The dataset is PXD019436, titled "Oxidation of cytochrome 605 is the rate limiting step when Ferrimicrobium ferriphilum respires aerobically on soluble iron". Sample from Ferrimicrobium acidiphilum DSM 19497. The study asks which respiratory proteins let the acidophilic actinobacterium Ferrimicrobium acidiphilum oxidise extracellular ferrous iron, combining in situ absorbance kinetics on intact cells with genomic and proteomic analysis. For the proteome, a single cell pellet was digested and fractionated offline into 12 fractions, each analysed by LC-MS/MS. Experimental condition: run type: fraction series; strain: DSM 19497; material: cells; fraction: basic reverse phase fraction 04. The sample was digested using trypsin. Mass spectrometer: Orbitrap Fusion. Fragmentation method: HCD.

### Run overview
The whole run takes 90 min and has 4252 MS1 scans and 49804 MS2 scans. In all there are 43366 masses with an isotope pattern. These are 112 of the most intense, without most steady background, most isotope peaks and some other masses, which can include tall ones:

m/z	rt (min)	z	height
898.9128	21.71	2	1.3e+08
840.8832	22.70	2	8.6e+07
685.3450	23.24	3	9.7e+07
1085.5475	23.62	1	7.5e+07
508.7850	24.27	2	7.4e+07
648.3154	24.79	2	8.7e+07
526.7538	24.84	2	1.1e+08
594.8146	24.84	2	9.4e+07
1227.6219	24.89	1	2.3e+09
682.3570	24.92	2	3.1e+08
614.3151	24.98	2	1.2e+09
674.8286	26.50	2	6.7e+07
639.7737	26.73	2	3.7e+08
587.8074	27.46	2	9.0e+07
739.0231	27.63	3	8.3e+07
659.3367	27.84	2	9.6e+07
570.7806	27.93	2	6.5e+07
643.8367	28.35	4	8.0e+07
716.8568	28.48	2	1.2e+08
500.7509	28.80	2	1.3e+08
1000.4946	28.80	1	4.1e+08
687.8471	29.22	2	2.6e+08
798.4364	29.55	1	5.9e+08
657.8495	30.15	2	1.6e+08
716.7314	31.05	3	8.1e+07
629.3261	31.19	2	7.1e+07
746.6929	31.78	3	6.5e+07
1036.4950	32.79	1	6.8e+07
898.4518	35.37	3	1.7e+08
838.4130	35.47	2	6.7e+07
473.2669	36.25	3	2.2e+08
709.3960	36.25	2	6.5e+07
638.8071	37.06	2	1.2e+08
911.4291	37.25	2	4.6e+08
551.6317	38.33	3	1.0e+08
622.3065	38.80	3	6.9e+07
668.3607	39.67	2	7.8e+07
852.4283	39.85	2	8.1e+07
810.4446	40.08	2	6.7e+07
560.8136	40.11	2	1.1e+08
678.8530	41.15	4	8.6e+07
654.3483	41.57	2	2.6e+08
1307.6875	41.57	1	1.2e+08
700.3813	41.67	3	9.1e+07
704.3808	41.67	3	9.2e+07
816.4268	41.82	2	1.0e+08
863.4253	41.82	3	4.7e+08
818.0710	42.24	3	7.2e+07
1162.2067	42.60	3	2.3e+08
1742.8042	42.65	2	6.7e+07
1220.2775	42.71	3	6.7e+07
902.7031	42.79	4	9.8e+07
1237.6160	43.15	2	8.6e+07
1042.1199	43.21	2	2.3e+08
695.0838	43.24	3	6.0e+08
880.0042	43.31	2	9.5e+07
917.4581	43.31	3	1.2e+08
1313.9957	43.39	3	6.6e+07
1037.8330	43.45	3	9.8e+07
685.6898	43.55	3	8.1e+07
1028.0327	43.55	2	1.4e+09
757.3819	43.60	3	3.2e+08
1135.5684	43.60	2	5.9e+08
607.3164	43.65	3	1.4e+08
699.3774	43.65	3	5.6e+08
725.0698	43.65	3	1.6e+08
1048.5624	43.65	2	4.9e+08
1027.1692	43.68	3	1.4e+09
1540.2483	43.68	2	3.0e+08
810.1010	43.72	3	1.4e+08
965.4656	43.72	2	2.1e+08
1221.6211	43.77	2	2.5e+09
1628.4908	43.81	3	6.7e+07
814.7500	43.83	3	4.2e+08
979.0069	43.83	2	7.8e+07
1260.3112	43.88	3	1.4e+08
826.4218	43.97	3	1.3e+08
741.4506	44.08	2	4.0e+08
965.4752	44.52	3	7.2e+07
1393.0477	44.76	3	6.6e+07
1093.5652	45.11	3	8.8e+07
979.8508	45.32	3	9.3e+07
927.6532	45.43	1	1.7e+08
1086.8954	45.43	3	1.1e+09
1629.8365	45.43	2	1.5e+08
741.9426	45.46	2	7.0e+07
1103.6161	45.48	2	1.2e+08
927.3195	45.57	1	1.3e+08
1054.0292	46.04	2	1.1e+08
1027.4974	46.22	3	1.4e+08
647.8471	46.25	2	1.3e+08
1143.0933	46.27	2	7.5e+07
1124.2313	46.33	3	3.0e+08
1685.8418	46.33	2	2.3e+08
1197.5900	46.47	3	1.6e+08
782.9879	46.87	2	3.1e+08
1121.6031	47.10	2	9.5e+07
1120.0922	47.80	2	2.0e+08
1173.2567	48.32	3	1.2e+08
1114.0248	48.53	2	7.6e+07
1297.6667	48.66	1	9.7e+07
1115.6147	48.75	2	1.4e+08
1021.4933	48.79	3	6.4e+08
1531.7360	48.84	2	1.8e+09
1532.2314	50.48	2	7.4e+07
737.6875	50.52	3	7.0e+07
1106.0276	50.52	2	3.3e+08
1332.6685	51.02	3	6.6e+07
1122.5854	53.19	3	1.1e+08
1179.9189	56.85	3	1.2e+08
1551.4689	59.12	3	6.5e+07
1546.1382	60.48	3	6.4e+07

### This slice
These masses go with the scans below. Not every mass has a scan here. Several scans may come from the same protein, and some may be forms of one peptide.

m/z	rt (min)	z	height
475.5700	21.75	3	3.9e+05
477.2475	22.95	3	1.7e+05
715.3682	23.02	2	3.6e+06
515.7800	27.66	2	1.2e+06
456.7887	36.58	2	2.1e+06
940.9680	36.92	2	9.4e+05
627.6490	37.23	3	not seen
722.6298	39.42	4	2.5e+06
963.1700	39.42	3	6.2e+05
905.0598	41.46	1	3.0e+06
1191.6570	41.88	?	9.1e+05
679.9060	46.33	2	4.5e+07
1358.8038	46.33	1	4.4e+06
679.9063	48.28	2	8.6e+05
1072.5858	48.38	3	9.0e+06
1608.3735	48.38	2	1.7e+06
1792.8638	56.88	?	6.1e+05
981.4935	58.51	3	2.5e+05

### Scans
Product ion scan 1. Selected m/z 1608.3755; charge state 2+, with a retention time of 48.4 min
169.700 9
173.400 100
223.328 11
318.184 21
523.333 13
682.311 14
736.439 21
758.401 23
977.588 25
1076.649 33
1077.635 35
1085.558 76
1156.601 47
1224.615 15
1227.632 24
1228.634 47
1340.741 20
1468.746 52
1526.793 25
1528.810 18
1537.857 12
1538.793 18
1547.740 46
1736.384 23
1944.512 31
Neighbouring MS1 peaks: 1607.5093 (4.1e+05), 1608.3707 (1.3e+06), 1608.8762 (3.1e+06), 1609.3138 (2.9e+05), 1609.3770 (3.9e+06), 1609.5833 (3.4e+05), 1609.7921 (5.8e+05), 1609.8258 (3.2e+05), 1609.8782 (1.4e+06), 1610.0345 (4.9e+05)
Peptide call: AAPIGIGGVQIVPTNTSIWLAAPTGLEGQLDR
How sure: 0.90
Protein: Uncharacterized protein (FEAC_30370, A0A0D8FPM5)
Peak identities:
523.333,b(6)
736.439,b(9)
977.588,b(11)
1076.649,b(12)
1085.558,y(10)
1156.601,y(11)
1227.632,y(12)
1340.741,y(13)
1526.793,y(14)
1528.810,y(30)-NH3^2

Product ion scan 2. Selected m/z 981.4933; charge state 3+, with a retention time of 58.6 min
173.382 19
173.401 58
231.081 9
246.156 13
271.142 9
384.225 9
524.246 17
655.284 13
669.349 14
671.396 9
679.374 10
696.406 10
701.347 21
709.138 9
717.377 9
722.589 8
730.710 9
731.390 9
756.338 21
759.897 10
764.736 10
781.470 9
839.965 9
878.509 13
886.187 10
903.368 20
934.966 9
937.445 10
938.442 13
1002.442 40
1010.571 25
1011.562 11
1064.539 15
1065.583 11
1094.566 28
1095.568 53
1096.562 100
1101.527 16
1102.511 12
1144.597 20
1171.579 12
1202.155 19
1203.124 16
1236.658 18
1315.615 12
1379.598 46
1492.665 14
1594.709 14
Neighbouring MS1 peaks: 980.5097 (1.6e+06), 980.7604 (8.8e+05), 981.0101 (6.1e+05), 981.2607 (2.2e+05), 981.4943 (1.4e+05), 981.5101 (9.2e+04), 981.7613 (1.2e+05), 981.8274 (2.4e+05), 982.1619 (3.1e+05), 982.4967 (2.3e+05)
Peptide call: NVGLIQASLNPELTIDYVVM(+15.99)TMYDAR
How sure: 0.99
Protein: Sporulation initiation inhibitor protein Soj (soj, A0A0D8FT42)
Peak identities:
246.156,y(2)
271.142,b(3)
384.225,b(4)
524.246,y(4)
655.284,y(5)
669.349,int. PELTID
679.374,b(7)-NH3
696.406,b(7)
756.338,y(6)
878.509,b(9)-H2O
903.368,y(7)
938.442,y(8)-CH4SO
1002.442,y(8)
1010.571,b(10)
1101.527,y(9)
1236.658,b(12)
1379.598,y(11)
1492.665,y(12)

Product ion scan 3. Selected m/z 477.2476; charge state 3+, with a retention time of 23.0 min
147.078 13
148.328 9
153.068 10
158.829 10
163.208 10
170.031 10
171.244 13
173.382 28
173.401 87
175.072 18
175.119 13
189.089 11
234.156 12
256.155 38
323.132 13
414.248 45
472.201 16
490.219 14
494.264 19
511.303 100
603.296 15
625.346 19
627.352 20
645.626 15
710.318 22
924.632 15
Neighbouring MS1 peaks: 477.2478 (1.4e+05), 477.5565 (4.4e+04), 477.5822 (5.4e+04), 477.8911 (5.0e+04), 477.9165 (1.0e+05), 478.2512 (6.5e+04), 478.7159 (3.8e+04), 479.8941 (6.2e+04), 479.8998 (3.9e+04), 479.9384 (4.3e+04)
Peptide call: SSSEVITTNPPAAR
How sure: 0.99
Protein: Uncharacterized protein (FEAC_30370, A0A0D8FPM5)
Peak identities:
147.078,a(2)
175.072,b(2)
175.119,y(1)
256.155,y(5)^2
414.248,y(4)
472.201,b(5)-H2O
490.219,b(5)
511.303,y(5)
603.296,b(6)
625.346,y(6)

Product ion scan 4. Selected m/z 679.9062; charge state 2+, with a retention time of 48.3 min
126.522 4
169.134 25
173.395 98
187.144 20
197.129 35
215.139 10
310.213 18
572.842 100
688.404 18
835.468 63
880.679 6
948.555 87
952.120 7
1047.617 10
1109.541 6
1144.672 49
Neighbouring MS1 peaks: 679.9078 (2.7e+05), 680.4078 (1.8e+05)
Peptide call: TLPVIFDIATLR
How sure: 0.90
Protein: Uncharacterized protein (FEAC_30370, A0A0D8FPM5)
Peak identities:
187.144,a(2)
197.129,b(2)-H2O
215.139,b(2)
310.213,int. LPV
572.842,y(10)^2
688.404,y(6)
835.468,y(7)
948.555,y(8)
1047.617,y(9)
1144.672,y(10)

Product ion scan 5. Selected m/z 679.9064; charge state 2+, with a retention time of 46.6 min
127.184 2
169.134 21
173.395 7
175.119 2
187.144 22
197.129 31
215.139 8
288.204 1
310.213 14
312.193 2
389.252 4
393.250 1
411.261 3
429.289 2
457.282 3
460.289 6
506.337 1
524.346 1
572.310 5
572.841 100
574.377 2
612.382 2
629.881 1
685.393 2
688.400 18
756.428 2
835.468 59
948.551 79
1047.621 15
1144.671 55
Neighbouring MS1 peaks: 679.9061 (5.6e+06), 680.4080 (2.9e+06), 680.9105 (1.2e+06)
The same precursor as scan 4, but 2 min earlier. The peaks in common include that scan's b(2), y(6), y(7), y(8), y(9), y(10) and y(10)^2.
Peptide call: TLPVIFDIATLR
How sure: 0.99
Protein: Uncharacterized protein (FEAC_30370, A0A0D8FPM5)
Peak identities:
175.119,y(1)
187.144,a(2)
197.129,b(2)-H2O
215.139,b(2)
288.204,y(2)
310.213,int. LPV
312.193,b(3)
389.252,y(3)
393.250,b(4)-H2O
411.261,b(4)
457.282,int. PVIF
460.289,y(4)
506.337,b(5)-H2O
524.346,b(5)
572.310,int. PVIFD
572.841,y(10)^2
685.393,int. PVIFDI
688.400,y(6)
835.468,y(7)
948.551,y(8)
1047.621,y(9)
1144.671,y(10)

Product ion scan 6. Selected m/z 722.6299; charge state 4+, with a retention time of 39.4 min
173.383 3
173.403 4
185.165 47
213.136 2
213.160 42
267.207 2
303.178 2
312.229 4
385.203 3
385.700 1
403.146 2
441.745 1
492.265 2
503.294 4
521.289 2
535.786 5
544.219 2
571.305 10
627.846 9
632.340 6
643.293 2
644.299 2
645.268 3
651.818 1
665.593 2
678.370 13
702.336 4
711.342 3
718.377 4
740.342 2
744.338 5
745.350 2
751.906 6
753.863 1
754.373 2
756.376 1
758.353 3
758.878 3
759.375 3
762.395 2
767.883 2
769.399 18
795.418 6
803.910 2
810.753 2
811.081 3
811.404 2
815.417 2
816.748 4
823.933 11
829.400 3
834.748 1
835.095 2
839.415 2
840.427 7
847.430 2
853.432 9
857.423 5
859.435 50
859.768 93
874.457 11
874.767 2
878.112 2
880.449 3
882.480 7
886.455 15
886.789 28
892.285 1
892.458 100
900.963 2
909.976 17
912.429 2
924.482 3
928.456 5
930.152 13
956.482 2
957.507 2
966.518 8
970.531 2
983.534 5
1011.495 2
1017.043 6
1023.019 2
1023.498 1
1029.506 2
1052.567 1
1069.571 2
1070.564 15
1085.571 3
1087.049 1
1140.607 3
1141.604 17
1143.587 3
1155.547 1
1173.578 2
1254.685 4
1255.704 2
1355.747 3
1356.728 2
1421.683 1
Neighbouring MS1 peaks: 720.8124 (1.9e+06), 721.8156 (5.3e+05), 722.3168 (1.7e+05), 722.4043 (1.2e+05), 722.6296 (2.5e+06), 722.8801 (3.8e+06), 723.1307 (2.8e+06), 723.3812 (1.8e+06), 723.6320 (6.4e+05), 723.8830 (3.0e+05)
Peptide call: VLVGAYDHTIATGSFTLASTLHETVAGR
How sure: 0.99
Protein: Uncharacterized protein (FEAC_30370, A0A0D8FPM5)
Peak identities:
185.165,a(2)
213.160,b(2)
303.178,y(3)
312.229,b(3)
385.203,y(7)^2
441.745,y(8)^2
492.265,y(9)^2
503.294,y(5)
535.786,y(10)^2
571.305,y(11)^2
627.846,y(12)^2
632.340,y(6)
678.370,y(13)^2
718.377,b(7)
751.906,y(14)^2
762.395,y(22)^3
769.399,y(7)
795.418,y(15)^2
815.417,y(16)-NH3^2
816.748,y(23)^3
823.933,y(16)^2
840.427,y(24)^3
859.435,y(25)^3
859.768,y(25)^3 isotope
874.457,y(17)^2
882.480,y(8)
892.458,y(26)^3
900.963,y(18)-H2O^2
909.976,y(18)^2
930.152,y(27)^3
956.482,b(9)
957.507,y(19)-H2O^2
966.518,y(19)^2
983.534,y(9)
1017.043,y(20)^2
1069.571,b(10)
1070.564,y(10)
1085.571,y(21)^2
1140.607,b(11)
1141.604,y(11)
1254.685,y(12)

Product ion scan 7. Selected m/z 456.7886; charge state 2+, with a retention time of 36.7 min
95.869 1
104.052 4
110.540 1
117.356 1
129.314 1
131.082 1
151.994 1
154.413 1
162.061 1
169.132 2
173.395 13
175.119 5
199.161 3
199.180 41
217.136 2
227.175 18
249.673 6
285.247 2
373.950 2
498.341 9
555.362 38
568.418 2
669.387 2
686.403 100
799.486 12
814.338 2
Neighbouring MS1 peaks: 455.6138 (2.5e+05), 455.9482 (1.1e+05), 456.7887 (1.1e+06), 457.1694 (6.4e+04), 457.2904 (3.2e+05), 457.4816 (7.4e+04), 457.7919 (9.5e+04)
Peptide call: LLMGPLIR
How sure: 0.99
Protein: Riboflavin biosynthesis protein (ribF, A0A0D8FWS2)
Peak identities:
104.052,immonium M
175.119,y(1)
199.180,a(2)
227.175,b(2)
249.673,y(4)^2
498.341,y(4)
555.362,y(5)
686.403,y(6)
799.486,y(7)

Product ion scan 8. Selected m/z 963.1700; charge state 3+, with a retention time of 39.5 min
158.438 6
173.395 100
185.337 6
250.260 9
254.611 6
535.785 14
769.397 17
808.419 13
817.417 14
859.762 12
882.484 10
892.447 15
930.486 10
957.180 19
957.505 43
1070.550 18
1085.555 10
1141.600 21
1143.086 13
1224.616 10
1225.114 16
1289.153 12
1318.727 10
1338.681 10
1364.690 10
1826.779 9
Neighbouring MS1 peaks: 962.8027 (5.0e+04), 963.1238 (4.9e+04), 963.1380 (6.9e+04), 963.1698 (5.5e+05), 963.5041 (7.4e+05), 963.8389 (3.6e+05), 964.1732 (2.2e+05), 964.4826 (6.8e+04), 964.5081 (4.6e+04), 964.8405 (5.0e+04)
Same neutral mass as scan 6, at another charge and at about the same time. Recurring here: that scan's y(7), y(8), y(10)^2 and y(11).
Peptide call: VLVGAYDHTIATGSFTLASTLHETVAGR
How sure: 0.90
Protein: Uncharacterized protein (FEAC_30370, A0A0D8FPM5)
Peak identities:
535.785,y(10)^2
769.397,y(7)
808.419,b(16)-H2O^2
817.417,b(16)^2
882.484,y(8)
957.505,precursor-NH3^3
1141.600,y(11)
1143.086,y(22)^2
1224.616,y(23)^2
1225.114,y(23)^2 isotope

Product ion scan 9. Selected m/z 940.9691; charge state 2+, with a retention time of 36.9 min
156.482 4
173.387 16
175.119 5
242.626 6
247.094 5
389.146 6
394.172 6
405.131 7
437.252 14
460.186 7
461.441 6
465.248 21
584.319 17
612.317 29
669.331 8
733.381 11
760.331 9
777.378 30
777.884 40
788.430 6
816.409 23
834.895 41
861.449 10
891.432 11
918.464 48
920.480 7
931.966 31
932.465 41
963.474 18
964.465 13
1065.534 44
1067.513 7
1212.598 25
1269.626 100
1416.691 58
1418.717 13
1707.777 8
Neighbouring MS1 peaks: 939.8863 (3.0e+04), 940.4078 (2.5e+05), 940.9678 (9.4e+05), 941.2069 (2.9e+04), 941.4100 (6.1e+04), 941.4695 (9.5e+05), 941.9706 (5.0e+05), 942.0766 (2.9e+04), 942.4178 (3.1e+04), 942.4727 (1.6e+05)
Peptide call: VLDHFGFFGGATSEQIR
How sure: 0.99
Protein: Uncharacterized protein (FEAC_06070, A0A0D8FWZ2)
Peak identities:
175.119,y(1)
437.252,a(4)
465.248,b(4)
584.319,a(5)
612.317,b(5)
669.331,b(6)
733.381,y(6)
777.378,y(14)^2
777.884,y(14)^2 isotope
816.409,b(7)
834.895,y(15)^2
861.449,y(8)
891.432,y(16)^2
918.464,y(9)
931.966,precursor-H2O^2
932.465,precursor-NH3^2
963.474,b(8)
1065.534,y(10)
1212.598,y(11)
1269.626,y(12)
1416.691,y(13)

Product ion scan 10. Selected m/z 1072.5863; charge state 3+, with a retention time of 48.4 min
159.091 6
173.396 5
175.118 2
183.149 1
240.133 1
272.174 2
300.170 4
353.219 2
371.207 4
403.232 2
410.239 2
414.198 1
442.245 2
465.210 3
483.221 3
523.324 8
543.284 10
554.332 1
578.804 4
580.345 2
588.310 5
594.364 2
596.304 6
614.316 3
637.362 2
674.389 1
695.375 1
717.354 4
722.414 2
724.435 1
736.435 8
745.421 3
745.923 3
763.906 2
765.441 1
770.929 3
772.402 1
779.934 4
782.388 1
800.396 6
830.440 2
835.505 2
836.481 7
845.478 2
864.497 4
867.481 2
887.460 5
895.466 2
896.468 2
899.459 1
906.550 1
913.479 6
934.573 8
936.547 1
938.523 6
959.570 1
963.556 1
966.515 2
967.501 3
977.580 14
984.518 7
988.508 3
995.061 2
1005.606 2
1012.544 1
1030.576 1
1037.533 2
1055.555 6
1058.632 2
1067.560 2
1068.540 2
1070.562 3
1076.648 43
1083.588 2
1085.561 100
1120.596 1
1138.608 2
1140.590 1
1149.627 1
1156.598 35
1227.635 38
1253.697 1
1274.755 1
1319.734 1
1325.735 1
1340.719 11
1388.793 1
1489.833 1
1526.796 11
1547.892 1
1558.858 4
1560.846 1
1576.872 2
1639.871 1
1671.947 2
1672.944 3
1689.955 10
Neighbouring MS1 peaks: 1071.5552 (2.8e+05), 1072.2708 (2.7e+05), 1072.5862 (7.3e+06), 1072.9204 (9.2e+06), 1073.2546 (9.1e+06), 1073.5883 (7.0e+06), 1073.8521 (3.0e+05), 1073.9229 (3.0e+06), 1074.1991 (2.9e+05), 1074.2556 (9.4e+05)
Same neutral mass as scan 1, at another charge and at about the same time. Shared peaks include scan 1's b(9), b(11), b(12), y(10), y(11), y(12), y(13) and y(14).
Peptide call: AAPIGIGGVQIVPTNTSIWLAAPTGLEGQLDR
How sure: 0.99
Protein: Uncharacterized protein (FEAC_30370, A0A0D8FPM5)
Peak identities:
159.091,immonium W
175.118,y(1)
240.133,b(3)
272.174,int. IW-CO
300.170,int. IW
353.219,b(4)
371.207,int. WLA
403.232,y(3)
410.239,b(5)
414.198,int. PTNT
442.245,int. WLAA
523.324,b(6)
543.284,y(10)^2
578.804,y(11)^2
580.345,b(7)
588.310,y(5)
614.316,y(12)^2
637.362,b(8)
717.354,y(6)
736.435,b(9)
763.906,y(14)^2
830.440,y(7)
864.497,b(10)
887.460,y(8)
959.570,b(11)-H2O
977.580,b(11)
988.508,y(9)
1058.632,b(12)-H2O
1067.560,y(10)-H2O
1068.540,y(10)-NH3
1070.562,y(20)^2
1076.648,b(12)
1085.561,y(10)
1156.598,y(11)
1227.635,y(12)
1274.755,b(14)
1340.719,y(13)
1388.793,b(15)
1489.833,b(16)
1526.796,y(14)
1558.858,b(17)-H2O
1576.872,b(17)
1639.871,y(15)
1671.947,b(18)-H2O
1672.944,b(18)-NH3
1689.955,b(18)

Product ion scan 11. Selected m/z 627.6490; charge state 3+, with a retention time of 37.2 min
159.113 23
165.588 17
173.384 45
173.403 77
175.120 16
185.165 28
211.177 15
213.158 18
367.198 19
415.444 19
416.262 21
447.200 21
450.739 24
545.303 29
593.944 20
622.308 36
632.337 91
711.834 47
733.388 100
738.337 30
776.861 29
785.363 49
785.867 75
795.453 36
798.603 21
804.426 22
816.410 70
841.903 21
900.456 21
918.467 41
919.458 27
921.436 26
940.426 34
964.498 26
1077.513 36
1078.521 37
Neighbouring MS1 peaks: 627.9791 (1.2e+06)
The same neutral mass as scan 9, at another charge and at about the same time. Recurring here: that scan's b(7), y(1), y(6) and y(9).
Peptide call: VLDHFGFFGGATSEQIR
How sure: 0.99
Protein: Uncharacterized protein (FEAC_06070, A0A0D8FWZ2)
Peak identities:
175.120,y(1)
185.165,a(2)
213.158,b(2)
367.198,y(6)^2
416.262,y(3)
450.739,y(9)-H2O^2
545.303,y(4)
632.337,y(5)
733.388,y(6)
804.426,y(7)
816.410,b(7)
900.456,y(9)-H2O
918.467,y(9)
1077.513,b(10)
1078.521,b(10) isotope

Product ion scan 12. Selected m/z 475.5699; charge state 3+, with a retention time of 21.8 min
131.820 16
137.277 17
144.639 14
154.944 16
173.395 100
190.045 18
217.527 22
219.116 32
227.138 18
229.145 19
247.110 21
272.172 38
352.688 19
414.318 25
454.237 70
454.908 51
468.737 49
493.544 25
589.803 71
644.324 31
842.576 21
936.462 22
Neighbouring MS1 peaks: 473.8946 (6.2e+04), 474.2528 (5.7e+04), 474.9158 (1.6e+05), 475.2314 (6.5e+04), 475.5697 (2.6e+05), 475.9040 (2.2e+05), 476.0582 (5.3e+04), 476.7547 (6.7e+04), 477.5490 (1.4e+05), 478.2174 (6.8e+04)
Peptide call: M(+15.99)VEINQGEHVPR
How sure: 0.60
Could also be: anything else (confidence 0.40)
Protein: Uncharacterized protein (FEAC_06070, A0A0D8FWZ2), if the peptide is right
Peak identities:
219.116,a(2)
247.110,b(2)
272.172,y(2)
454.237,precursor-CH4SO^3
468.737,y(8)^2
589.803,y(10)^2
936.462,y(8)

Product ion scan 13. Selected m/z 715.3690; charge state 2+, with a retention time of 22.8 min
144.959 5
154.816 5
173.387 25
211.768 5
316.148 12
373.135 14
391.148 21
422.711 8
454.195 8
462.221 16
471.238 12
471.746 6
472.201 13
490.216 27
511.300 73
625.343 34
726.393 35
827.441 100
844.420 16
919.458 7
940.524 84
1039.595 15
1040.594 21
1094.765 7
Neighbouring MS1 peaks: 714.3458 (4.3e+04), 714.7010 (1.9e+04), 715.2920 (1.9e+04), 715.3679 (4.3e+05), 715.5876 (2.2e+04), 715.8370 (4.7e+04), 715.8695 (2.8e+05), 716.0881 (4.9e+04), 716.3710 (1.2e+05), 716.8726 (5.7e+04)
The same neutral mass as scan 3, in a different charge state and at about the same time. Shared peaks include that scan's b(5), y(5) and y(6).
Peptide call: SSSEVITTNPPAAR
How sure: 0.90
Protein: Uncharacterized protein (FEAC_30370, A0A0D8FPM5)
Peak identities:
373.135,b(4)-H2O
391.148,b(4)
462.221,a(5)
490.216,b(5)
511.300,y(5)
625.343,y(6)
726.393,y(7)
827.441,y(8)
940.524,y(9)
1039.595,y(10)

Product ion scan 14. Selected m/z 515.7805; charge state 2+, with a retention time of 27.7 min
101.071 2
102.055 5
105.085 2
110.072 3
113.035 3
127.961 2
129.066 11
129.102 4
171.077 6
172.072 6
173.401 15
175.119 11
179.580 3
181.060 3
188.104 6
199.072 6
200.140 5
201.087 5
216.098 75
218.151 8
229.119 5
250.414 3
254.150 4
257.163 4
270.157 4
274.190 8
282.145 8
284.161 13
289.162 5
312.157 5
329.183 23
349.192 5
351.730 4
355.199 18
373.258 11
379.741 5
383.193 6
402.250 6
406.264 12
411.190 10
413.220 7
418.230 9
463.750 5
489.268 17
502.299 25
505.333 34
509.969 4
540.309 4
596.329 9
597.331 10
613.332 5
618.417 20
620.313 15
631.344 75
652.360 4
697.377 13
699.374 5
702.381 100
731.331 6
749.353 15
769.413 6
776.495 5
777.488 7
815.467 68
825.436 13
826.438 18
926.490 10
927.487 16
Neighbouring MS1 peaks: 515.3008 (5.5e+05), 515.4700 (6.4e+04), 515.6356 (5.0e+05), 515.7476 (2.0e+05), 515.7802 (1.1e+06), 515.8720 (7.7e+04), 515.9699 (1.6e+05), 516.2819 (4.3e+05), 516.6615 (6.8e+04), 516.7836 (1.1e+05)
Peptide call: TNLAEQ(+0.98)VVR
How sure: 0.99
Protein: Sporulation initiation inhibitor protein Soj (soj, A0A0D8FT42)
Peak identities:
102.055,immonium E
175.119,y(1)
188.104,a(2)
199.072,b(2)-NH3
201.087,int. AE
216.098,b(2)
229.119,int. Q(+0.98)V
257.163,y(2)-NH3
274.190,y(2)
312.157,b(3)-NH3
329.183,b(3)
373.258,y(3)
383.193,b(4)-NH3
502.299,y(4)
613.332,y(5)-H2O
631.344,y(5)
702.381,y(6)
815.467,y(7)

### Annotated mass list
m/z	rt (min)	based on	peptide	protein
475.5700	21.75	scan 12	M(+15.99)VEINQGEHVPR (uncertain)	Uncharacterized protein (A0A0D8FWZ2), if the peptide is right
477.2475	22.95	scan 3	SSSEVITTNPPAAR	Uncharacterized protein (A0A0D8FPM5)
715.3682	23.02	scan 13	SSSEVITTNPPAAR	Uncharacterized protein (A0A0D8FPM5)
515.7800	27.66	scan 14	TNLAEQ(+0.98)VVR	soj
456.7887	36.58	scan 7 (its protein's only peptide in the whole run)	LLMGPLIR	ribF (rests on one peptide)
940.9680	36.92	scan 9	VLDHFGFFGGATSEQIR	Uncharacterized protein (A0A0D8FWZ2)
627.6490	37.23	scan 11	VLDHFGFFGGATSEQIR	Uncharacterized protein (A0A0D8FWZ2)
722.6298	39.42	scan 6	VLVGAYDHTIATGSFTLASTLHETVAGR	Uncharacterized protein (A0A0D8FPM5)
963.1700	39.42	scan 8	VLVGAYDHTIATGSFTLASTLHETVAGR	Uncharacterized protein (A0A0D8FPM5)
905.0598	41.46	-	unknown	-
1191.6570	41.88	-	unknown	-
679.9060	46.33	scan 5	TLPVIFDIATLR	Uncharacterized protein (A0A0D8FPM5)
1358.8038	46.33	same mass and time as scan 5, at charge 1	TLPVIFDIATLR	Uncharacterized protein (A0A0D8FPM5)
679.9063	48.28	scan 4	TLPVIFDIATLR	Uncharacterized protein (A0A0D8FPM5)
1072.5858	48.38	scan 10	AAPIGIGGVQIVPTNTSIWLAAPTGLEGQLDR	Uncharacterized protein (A0A0D8FPM5)
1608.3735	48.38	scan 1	AAPIGIGGVQIVPTNTSIWLAAPTGLEGQLDR	Uncharacterized protein (A0A0D8FPM5)
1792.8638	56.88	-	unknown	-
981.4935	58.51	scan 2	NVGLIQASLNPELTIDYVVM(+15.99)TMYDAR	soj

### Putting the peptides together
- Scans 1, 3, 4, 5, 6, 8, 10 and 13: 4 peptides of Uncharacterized protein (FEAC_30370, A0A0D8FPM5). These scans cover residues 128-155, 161-174, 581-612 and 674-685 of its 709 residues.
- Scans 2 and 14: 2 peptides of Sporulation initiation inhibitor protein Soj (soj, A0A0D8FT42). These scans cover residues 167-201 of its 255 residues.